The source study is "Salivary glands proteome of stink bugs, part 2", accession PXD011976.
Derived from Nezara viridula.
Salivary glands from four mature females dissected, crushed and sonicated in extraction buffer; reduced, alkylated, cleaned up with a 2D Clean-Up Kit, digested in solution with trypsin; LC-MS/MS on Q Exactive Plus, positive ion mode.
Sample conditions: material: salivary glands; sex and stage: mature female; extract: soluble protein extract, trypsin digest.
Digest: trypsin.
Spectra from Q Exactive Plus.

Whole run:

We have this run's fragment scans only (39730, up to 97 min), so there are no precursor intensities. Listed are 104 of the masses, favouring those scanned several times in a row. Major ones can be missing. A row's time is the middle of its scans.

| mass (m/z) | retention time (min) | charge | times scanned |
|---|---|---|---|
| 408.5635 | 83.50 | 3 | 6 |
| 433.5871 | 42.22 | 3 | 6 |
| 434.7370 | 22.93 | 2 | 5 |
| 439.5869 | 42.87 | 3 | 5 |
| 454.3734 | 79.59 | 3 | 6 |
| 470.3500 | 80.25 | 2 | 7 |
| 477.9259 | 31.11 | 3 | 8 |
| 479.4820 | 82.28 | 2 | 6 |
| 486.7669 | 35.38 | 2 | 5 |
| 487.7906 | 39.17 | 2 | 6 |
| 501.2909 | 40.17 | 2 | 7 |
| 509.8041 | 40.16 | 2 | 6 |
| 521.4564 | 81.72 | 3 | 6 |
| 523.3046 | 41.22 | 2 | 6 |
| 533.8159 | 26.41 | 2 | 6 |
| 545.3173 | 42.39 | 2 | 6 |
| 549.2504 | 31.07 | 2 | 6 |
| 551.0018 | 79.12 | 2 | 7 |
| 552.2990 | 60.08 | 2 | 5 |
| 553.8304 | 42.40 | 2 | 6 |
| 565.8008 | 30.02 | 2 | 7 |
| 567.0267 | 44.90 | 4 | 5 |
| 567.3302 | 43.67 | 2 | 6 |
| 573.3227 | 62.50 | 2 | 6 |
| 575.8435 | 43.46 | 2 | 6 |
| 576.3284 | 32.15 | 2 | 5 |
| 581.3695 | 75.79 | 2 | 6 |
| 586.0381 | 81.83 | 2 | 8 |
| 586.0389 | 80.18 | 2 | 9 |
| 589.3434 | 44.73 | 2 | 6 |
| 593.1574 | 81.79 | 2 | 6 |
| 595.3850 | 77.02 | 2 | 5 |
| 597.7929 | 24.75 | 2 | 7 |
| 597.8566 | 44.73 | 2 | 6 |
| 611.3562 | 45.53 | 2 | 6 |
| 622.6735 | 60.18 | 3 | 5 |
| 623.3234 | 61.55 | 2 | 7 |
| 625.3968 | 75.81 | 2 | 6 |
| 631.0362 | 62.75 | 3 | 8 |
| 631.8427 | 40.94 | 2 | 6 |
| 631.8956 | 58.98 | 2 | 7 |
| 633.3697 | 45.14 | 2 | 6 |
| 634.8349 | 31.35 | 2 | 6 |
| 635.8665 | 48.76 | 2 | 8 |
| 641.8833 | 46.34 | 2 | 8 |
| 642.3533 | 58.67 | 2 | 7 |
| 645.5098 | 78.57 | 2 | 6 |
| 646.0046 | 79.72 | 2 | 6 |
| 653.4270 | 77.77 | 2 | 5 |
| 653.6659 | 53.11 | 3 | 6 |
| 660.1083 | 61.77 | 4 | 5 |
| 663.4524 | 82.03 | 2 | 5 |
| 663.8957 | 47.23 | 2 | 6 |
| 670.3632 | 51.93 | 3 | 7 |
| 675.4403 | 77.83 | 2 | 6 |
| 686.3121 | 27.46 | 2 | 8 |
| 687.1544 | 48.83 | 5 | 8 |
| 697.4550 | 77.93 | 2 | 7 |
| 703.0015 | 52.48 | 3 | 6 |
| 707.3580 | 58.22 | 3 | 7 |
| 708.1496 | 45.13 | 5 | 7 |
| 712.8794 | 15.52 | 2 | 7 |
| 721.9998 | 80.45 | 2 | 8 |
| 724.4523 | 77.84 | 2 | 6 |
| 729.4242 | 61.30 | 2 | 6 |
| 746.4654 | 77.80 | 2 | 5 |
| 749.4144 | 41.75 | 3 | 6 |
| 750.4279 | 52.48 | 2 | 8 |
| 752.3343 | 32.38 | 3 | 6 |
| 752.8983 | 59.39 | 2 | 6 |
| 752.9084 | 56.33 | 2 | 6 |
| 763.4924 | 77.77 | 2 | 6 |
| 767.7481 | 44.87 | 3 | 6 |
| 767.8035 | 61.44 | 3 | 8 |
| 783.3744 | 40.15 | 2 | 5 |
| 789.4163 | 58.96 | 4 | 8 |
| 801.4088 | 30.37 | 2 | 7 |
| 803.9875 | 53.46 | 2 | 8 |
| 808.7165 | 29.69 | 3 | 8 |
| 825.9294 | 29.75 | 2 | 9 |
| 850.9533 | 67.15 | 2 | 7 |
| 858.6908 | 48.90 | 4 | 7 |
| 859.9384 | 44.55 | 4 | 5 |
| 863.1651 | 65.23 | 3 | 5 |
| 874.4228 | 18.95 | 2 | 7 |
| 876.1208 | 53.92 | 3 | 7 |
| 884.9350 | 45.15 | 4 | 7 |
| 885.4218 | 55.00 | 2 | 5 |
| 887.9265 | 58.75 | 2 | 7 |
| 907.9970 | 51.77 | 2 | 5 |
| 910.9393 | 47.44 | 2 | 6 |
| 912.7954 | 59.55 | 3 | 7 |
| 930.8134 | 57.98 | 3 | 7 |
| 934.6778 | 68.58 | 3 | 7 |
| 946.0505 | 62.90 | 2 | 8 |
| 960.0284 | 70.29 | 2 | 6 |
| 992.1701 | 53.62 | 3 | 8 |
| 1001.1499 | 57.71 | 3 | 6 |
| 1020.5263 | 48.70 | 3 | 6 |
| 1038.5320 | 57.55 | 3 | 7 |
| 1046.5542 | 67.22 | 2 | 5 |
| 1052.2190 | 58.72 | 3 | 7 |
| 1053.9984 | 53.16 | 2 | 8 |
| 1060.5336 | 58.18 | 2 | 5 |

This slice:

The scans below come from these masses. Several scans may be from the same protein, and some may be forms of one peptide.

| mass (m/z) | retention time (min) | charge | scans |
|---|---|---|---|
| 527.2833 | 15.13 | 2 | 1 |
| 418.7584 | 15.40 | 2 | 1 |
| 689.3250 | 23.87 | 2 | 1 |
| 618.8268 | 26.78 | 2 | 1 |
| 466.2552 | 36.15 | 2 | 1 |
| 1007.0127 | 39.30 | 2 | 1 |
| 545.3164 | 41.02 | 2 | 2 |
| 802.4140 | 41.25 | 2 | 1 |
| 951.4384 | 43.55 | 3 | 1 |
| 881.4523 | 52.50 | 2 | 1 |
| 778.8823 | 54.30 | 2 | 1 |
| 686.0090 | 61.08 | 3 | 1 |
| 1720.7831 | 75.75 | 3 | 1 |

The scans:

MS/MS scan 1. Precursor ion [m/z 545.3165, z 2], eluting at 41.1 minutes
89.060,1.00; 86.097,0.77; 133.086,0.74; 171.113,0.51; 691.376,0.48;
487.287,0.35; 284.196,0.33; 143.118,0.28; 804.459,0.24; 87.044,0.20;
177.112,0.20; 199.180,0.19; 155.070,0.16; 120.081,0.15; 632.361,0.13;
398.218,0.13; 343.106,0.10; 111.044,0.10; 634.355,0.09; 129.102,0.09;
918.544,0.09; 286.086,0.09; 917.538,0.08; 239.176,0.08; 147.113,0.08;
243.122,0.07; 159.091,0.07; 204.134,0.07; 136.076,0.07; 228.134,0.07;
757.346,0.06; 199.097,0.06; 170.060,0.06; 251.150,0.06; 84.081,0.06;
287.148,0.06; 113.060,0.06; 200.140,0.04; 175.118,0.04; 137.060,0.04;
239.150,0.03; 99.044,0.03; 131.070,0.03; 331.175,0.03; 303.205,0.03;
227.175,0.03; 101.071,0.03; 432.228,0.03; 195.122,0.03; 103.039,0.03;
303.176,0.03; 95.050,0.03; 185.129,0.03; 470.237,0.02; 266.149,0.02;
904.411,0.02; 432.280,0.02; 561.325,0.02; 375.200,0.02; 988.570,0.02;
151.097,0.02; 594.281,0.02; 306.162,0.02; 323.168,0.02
Assignments: none
Putative peptide: none found
Part of the spectrum fits: VALIGFPSVGK, 2+, precursor 544.33. Ions: y1 at 147.113, b2 at 171.113, y2 at 204.134, b3 at 284.196, y3 at 303.205, y5 at 487.287, y6 at 634.355, y7 at 691.376, y8 at 804.459

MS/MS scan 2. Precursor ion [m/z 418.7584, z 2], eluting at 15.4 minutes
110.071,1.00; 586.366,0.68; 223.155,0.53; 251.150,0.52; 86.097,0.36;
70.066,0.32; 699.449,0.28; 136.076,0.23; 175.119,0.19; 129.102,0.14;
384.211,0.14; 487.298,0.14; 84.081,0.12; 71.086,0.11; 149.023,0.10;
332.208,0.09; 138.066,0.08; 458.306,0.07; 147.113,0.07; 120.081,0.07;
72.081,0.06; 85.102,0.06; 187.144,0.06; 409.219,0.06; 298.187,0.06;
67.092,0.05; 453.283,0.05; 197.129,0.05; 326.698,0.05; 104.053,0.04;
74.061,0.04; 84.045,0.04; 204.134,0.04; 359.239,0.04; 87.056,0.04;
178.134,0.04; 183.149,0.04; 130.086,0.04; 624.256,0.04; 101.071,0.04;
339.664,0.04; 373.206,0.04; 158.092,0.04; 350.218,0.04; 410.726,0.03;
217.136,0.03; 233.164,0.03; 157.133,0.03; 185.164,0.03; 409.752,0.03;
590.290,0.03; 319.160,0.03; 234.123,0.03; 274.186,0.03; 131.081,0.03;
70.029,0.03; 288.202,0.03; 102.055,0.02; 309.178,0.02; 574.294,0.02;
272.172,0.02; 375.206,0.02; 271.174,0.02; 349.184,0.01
Assignments: y1 +R at 175.119, y2 +L at 288.202, y3 +A at 359.239, y4 +Q at 487.298, y5 +V at 586.366, y6 +L at 699.449, b2 +HL at 251.150, b3 +V at 350.218, y1-17 at 158.092, y2-17 at 271.174, b3-18 at 332.208, a2 at 223.155, p-18^2 at 409.752, V immonium at 72.081, Q-17 immonium at 84.045, L/I immonium at 86.097, Q immonium at 101.071, H immonium at 110.071
Putative peptide: HLVQALR (firm)

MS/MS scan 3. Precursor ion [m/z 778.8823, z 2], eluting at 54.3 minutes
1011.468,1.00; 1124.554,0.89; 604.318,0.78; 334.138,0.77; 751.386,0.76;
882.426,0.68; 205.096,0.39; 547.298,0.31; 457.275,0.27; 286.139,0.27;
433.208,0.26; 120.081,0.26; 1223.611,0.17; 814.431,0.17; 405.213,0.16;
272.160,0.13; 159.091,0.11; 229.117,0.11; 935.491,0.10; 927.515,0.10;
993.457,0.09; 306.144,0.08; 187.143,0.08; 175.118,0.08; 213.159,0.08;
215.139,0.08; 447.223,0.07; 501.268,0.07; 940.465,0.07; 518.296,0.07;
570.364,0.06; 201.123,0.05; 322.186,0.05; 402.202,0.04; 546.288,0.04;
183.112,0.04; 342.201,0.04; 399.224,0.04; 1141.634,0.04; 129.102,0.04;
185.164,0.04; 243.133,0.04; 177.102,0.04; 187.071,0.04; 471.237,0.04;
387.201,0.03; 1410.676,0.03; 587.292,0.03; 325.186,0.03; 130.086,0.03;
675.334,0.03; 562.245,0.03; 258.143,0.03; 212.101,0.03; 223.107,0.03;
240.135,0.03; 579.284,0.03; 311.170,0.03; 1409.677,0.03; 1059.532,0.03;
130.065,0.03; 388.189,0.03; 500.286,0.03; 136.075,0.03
Assignments: y1 +R at 175.118, y2 +F at 322.186, y4 +PQ at 547.298, y5 +G at 604.318, y6 +F at 751.386, y7 +M at 882.426, y8 +E at 1011.468, y9 +L at 1124.554, y10 +V at 1223.611, y12 +GE at 1409.677, b2 +FG at 205.096, b3 +E at 334.138, b4 +V at 433.208, b5 +L at 546.288, b6 +E at 675.334, y5-17 at 587.292, y8-18 at 993.457, a2 at 177.102, a3 at 306.144, a4 at 405.213, a5 at 518.296, VL-28 internal at 185.164, GE internal at 187.071, EV-28 internal at 201.123, VL internal at 213.159, LE-28 internal at 215.139, EV internal at 229.117, LE internal at 243.133, GEV internal at 286.139, EVL internal at 342.201, GEVL internal at 399.224, F immonium at 120.081, y12 13C at 1410.676
Putative peptide: FGEVLEMFGPQFR (firm)

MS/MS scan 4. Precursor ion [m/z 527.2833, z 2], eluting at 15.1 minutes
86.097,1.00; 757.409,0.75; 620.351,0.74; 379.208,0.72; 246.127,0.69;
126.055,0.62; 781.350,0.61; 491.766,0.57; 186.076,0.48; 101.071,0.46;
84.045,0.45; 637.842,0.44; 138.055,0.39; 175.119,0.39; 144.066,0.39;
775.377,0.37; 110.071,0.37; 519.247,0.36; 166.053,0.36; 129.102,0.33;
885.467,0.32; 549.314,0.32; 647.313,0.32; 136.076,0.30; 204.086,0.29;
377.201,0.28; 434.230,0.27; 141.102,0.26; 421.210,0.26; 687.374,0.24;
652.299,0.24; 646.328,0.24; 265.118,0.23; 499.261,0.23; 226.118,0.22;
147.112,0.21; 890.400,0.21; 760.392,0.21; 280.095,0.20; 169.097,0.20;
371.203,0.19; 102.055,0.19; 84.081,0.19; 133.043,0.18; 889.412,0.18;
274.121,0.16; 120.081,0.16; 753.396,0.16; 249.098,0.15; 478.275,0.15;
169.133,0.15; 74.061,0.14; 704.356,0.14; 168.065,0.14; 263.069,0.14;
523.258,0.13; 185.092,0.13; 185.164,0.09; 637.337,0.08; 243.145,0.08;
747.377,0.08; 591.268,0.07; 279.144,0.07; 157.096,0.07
Assignments: y1 +R at 175.119, y3 +GF at 379.208, y4 +V at 478.275, y5 +A at 549.314, y6 +A at 620.351, y7 +H at 757.409, y8 +Q at 885.467, y9^2 +P at 491.766, b2 +AP at 169.097, b3-18 at 279.144, a2 at 141.102, Q-17 immonium at 84.045, Q immonium at 101.071, H immonium at 110.071, F immonium at 120.081
Putative peptide: APQHAAVGFR (firm)

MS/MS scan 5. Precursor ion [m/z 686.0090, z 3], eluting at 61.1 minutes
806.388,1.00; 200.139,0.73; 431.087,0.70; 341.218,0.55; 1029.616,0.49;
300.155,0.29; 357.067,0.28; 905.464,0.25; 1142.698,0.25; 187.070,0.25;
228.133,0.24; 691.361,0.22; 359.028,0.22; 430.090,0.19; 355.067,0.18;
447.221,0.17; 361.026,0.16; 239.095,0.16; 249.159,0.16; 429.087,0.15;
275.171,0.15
Assignments: y2 +QK at 275.171, y6 at 691.361, y7 +D at 806.388, y8 +V at 905.464, b2 +DA at 187.070, b3 +L at 300.155, b4 +F at 447.221
Putative peptide: DALFLYIEDAVDSDTIQK (good)

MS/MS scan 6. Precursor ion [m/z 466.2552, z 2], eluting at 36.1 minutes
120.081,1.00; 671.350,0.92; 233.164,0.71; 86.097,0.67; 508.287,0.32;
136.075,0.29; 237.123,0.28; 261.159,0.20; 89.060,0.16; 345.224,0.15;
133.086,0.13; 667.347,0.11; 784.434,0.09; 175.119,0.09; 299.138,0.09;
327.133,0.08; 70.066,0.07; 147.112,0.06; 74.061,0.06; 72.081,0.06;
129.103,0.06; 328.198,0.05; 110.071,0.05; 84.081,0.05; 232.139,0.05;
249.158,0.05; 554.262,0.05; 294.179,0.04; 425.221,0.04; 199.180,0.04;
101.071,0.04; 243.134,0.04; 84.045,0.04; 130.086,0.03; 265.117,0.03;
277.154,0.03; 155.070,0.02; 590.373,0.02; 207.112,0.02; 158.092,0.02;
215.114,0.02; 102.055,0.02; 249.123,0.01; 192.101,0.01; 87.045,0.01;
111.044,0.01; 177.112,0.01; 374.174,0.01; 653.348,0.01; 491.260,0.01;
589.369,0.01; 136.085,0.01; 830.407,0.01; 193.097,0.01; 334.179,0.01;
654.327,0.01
Assignments: y1 +R at 175.119, y2 +G at 232.139, y3 +L at 345.224, y4 +Y at 508.287, y5 +Y at 671.350, y6 +L at 784.434, b2 +FL at 261.159, y1-17 at 158.092, y2-17 at 215.114, y3-17 at 328.198, y4-17 at 491.260, y5-17 at 654.327, a2 at 233.164, LY-28 internal at 249.158, LY internal at 277.154, YY-28 internal at 299.138, YY internal at 327.133, L/I immonium at 86.097, F immonium at 120.081, Y immonium at 136.075
Putative peptide: FLYYLGR (firm)

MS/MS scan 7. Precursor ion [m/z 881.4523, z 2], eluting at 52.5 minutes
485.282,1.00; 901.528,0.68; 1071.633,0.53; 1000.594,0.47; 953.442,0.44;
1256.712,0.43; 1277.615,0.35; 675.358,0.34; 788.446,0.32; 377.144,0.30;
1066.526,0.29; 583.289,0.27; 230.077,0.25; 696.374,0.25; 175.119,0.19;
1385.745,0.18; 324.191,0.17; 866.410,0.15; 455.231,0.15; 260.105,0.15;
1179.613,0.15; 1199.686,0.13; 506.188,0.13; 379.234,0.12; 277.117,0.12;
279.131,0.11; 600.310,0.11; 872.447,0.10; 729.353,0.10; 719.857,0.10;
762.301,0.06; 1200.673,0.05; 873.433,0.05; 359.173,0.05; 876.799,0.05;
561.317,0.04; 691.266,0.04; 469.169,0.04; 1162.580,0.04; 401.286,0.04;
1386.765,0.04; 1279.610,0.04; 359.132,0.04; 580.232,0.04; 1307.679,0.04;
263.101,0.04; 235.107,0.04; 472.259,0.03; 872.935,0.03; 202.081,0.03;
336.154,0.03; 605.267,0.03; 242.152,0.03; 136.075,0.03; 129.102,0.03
Assignments: y1 +R at 175.119, y3 +LL at 401.286, y4 +C(cam) at 561.317, y5 +N at 675.358, y6 +I at 788.446, y7 +L at 901.528, y8 +V at 1000.594, y9 +A at 1071.633, y10 +Q at 1199.686, y11 +G at 1256.712, y12 +E at 1385.745, b2 +ND at 230.077, b3 +F at 377.144, b4 +E at 506.188, b6 +GQ at 691.266, b7 +A at 762.301, b3-18 at 359.132, a2 at 202.081, p-18^2 at 872.447, p-17^2 at 872.935, DF-28 internal at 235.107, DF internal at 263.101, FE internal at 277.117, p-17^2 13C at 873.433
Putative peptide: NDFEGQAVLINC(cam)LLR (firm)

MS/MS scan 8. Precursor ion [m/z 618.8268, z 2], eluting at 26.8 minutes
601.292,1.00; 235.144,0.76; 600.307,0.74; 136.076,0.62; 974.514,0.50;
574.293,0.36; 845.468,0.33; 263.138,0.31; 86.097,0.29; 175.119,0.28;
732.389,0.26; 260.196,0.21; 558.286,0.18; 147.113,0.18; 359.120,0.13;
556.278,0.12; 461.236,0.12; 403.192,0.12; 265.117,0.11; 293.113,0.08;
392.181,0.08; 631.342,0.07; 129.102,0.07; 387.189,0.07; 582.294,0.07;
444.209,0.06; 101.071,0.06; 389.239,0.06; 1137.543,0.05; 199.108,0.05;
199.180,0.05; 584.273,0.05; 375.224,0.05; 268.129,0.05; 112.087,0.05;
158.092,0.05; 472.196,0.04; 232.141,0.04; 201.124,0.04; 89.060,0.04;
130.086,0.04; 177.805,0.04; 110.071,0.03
Assignments: y1 +K at 147.113, y3 +LE at 389.239, y5 +NQ at 631.342, y6 +T at 732.389, y7 +L at 845.468, y8 +E at 974.514, b2 +VY at 263.138, b3 +E at 392.181, y1-18 at 129.102, y1-17 at 130.086, a2 at 235.144, YE-28 internal at 265.117, YE internal at 293.113, L/I immonium at 86.097, Q immonium at 101.071, Y immonium at 136.076
Putative peptide: VYELTNQLEK (firm)

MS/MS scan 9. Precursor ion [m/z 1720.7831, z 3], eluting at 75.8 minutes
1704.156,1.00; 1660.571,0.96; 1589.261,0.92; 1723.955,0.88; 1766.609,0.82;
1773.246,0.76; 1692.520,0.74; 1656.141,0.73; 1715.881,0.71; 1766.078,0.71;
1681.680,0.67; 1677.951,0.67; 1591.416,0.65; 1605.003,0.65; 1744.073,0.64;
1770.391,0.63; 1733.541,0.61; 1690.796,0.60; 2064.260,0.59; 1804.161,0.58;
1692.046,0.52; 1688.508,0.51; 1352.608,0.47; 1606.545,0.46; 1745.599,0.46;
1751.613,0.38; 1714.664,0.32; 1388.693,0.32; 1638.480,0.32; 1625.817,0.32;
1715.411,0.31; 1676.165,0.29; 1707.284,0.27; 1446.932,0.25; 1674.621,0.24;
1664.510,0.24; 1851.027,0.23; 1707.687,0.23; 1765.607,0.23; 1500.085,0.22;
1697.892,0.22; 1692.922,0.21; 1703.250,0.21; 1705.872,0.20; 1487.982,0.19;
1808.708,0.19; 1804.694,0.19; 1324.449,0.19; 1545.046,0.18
Assignments: none
Putative peptide: none found

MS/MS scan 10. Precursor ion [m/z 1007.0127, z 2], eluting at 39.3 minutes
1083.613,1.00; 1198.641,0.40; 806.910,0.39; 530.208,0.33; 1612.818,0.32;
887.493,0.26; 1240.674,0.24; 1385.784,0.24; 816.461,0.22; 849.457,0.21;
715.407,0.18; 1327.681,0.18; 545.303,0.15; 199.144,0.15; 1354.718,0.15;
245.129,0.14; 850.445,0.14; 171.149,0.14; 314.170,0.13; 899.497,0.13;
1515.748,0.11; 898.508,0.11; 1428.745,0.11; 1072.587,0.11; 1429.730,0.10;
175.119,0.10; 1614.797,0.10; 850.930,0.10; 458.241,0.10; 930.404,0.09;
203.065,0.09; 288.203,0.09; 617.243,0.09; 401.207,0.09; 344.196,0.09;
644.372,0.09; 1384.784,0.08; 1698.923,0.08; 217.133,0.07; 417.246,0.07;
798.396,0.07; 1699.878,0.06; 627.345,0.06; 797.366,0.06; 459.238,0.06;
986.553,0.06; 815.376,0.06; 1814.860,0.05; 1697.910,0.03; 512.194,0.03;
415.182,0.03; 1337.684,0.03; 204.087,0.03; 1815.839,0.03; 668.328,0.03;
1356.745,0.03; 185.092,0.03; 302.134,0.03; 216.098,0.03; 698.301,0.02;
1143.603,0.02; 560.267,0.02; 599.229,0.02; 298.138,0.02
Assignments: y1 +R at 175.119, y2 +I at 288.203, y3 +E at 417.246, y4 +Q at 545.303, y5 +V at 644.372, y6 +A at 715.407, y7 +T at 816.461, y8 +A at 887.493, y9 +V at 986.553, y10 +P at 1083.613, y11 +D at 1198.641, y12 +E at 1327.681, y13 +T at 1428.745, y14 +S at 1515.748, y15 +P at 1612.818, y15^2 at 806.910, y17 +DS at 1814.860, b2 +VV at 199.144, b3 +D at 314.170, b4 +S at 401.207, b8 at 815.376, b9 +D at 930.404, y5-17 at 627.345, y15-17^2 at 798.396, b7-18 at 668.328, b8-18 at 797.366, a2 at 171.149, SP internal at 185.092, DS internal at 203.065, VDS internal at 302.134, PSTE internal at 415.182, PSTED internal at 530.208
Putative peptide: VVDSPSTEDPVATAVQEIR (firm)

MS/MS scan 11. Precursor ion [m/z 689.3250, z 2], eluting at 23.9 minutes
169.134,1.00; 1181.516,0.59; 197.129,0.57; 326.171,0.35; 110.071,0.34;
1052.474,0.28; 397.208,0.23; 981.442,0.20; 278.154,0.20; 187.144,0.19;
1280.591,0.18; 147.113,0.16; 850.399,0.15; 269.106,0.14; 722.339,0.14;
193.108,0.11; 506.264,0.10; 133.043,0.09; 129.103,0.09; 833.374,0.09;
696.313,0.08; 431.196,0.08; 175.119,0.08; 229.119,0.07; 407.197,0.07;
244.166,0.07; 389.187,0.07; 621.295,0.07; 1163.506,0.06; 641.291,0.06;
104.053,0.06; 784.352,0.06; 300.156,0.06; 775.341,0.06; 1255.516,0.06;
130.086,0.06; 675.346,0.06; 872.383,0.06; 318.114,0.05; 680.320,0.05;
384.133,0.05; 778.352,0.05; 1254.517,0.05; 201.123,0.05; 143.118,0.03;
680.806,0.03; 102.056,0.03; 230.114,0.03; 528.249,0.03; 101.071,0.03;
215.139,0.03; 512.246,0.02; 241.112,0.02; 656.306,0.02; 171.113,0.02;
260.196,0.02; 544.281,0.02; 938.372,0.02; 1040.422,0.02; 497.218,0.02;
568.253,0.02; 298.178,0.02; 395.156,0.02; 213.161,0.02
Assignments: y1 +K at 147.113, y2 +M at 278.154, y3 +E at 407.197, y4 +V at 506.264, y5 +D at 621.295, y6 +T at 722.339, y7 +Q at 850.399, y8 +M at 981.442, y9 +A at 1052.474, y10 +E at 1181.516, y11 +V at 1280.591, b2 +PV at 197.129, b3 +E at 326.171, b4 +A at 397.208, b5 +M at 528.249, b6 +Q at 656.306, b8 +TD at 872.383, y1-18 at 129.103, y1-17 at 130.086, y3-18 at 389.187, y7-17 at 833.374, y10-18 at 1163.506, a2 at 169.134, a3 at 298.178, p-18^2 at 680.320, p-17^2 at 680.806, VE-28 internal at 201.123, VE internal at 229.119, QT internal at 230.114, VEA internal at 300.156, VEAM internal at 431.196, Q immonium at 101.071, E immonium at 102.056, M immonium at 104.053
Putative peptide: PVEAMQTDVEMK (firm)

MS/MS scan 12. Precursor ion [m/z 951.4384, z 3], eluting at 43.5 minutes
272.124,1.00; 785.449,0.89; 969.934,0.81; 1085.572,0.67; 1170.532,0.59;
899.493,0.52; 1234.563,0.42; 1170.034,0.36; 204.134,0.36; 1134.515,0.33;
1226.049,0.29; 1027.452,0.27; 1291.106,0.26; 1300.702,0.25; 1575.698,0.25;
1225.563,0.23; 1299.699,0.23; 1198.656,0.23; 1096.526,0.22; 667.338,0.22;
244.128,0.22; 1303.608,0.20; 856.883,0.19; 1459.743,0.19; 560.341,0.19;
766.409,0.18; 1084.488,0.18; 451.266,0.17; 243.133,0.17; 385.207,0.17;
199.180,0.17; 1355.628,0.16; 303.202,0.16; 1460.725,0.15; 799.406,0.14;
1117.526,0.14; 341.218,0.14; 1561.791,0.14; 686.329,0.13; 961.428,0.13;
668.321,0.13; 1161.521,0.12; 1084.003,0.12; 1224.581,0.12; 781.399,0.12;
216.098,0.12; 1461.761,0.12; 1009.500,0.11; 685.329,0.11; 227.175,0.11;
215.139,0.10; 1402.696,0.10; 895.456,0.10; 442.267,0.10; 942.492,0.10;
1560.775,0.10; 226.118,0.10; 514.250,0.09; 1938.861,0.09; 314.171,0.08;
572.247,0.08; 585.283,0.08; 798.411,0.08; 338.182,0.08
Assignments: y2 +YR at 338.182, y3 +I at 451.266, y5 +TD at 667.338, y6 +V at 766.409, y7 +E at 895.456, y8 +N at 1009.500, y9 +S at 1096.526, y10 +Q at 1224.581, y11 +M at 1355.628, y13 +GY at 1575.698, y14^2 +H at 856.883, y16 +PE at 1938.861, y16^2 at 969.934, y17^2 +D at 1027.452, y18^2 +L at 1084.003, y19^2 +T at 1134.515, y20^2 +A at 1170.034, y21^2 +E at 1234.563, y22^2 +I at 1291.106, b3 +DGV at 272.124, b4 +I at 385.207, b5 +E at 514.250, b6 +A at 585.283, b7 +T at 686.329, b8 +L at 799.406, y16-17^2 at 961.428, y20-17^2 at 1161.521, y21-18^2 at 1225.563, y21-17^2 at 1226.049, b7-18 at 668.321, b8-18 at 781.399, b20-18^2 at 1084.488, a3 at 244.128, TL internal at 215.139, QS internal at 216.098, IE internal at 243.133, IEA internal at 314.171, y20^2 13C at 1170.532
Putative peptide: DGVIEATLDPEHGYMQSNEVTDIYR (firm)

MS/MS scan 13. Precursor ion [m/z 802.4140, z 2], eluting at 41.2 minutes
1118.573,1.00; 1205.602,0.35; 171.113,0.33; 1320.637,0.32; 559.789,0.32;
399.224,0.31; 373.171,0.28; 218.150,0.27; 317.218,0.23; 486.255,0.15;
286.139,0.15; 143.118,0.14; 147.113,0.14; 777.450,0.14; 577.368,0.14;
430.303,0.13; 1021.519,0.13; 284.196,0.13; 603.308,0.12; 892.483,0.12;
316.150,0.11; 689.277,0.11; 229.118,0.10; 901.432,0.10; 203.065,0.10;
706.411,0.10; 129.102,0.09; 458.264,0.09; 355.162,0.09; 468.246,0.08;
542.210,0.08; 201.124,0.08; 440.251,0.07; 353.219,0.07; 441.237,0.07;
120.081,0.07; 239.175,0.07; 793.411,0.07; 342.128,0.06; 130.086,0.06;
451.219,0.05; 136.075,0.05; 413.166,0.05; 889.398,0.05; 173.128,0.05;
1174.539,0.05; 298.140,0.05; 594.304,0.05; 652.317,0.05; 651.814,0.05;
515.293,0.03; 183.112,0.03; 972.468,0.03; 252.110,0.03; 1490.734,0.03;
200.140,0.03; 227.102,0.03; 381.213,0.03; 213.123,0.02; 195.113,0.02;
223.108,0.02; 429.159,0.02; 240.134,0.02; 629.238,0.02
Assignments: y1 +K at 147.113, y2 +A at 218.150, y3 +V at 317.218, y4 +I at 430.303, y5 +F at 577.368, y6 +E at 706.411, y7 +A at 777.450, y8 +D at 892.483, y9 +E at 1021.519, y10 +P at 1118.573, y10^2 at 559.789, y11 +S at 1205.602, y11^2 at 603.308, y12 +D at 1320.637, y14 +GL at 1490.734, b2 +LG at 171.113, b3 +L at 284.196, b4 +D at 399.224, b5 +S at 486.255, y1-18 at 129.102, y1-17 at 130.086, y2-18 at 200.140, y2-17 at 201.124, y11-18^2 at 594.304, y12-18^2 at 651.814, b4-18 at 381.213, b5-18 at 468.246, a2 at 143.118, a5 at 458.264, p-18^2 at 793.411, DS internal at 203.065, PE internal at 227.102, LD internal at 229.118, GLD internal at 286.139, LDS-18 internal at 298.140, LDS internal at 316.150, PED internal at 342.128, GLDS internal at 373.171, PEDA internal at 413.166, DSPE internal at 429.159, PEDAE internal at 542.210, PEDAEF internal at 689.277, F immonium at 120.081, y12-18^2 13C at 652.317
Putative peptide: LGLDSPEDAEFIVAK (firm)

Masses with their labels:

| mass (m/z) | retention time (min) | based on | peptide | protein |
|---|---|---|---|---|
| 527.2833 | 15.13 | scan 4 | APQHAAVGFR | PCI domain-containing protein (A0A9P0EEZ2) |
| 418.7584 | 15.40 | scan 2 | HLVQALR | PCI domain-containing protein (A0A9P0EEZ2) |
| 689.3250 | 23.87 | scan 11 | PVEAMQTDVEMK | PCI domain-containing protein (A0A9P0EEZ2) |
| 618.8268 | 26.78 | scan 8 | VYELTNQLEK | PCI domain-containing protein (A0A9P0EEZ2) |
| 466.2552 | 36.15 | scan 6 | FLYYLGR | PCI domain-containing protein (A0A9P0EEZ2) |
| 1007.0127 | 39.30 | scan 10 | VVDSPSTEDPVATAVQEIR | PCI domain-containing protein (A0A9P0EEZ2) |
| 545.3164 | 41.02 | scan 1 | no label | - |
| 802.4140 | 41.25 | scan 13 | LGLDSPEDAEFIVAK | PCI domain-containing protein (A0A9P0EEZ2) |
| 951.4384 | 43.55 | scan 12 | DGVIEATLDPEHGYMQSNEVTDIYR | PCI domain-containing protein (A0A9P0EEZ2) |
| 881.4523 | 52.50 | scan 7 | NDFEGQAVLINC(cam)LLR | PCI domain-containing protein (A0A9P0EEZ2) |
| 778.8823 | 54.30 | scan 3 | FGEVLEMFGPQFR | PCI domain-containing protein (A0A9P0EEZ2) |
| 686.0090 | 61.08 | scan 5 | DALFLYIEDAVDSDTIQK | PCI domain-containing protein (A0A9P0EEZ2) |
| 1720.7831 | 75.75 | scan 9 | no label | - |

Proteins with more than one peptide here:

- Scans 2, 3, 4, 5, 6, 7, 8, 10, 11, 12 and 13: 11 peptides of PCI domain-containing protein (NEZAVI_LOCUS4335, A0A9P0EEZ2). These scans cover residues 2-32, 84-101, 170-179, 195-209, 241-247, 261-267, 269-278, 328-340, 379-393 and 397-421 of its 487 residues.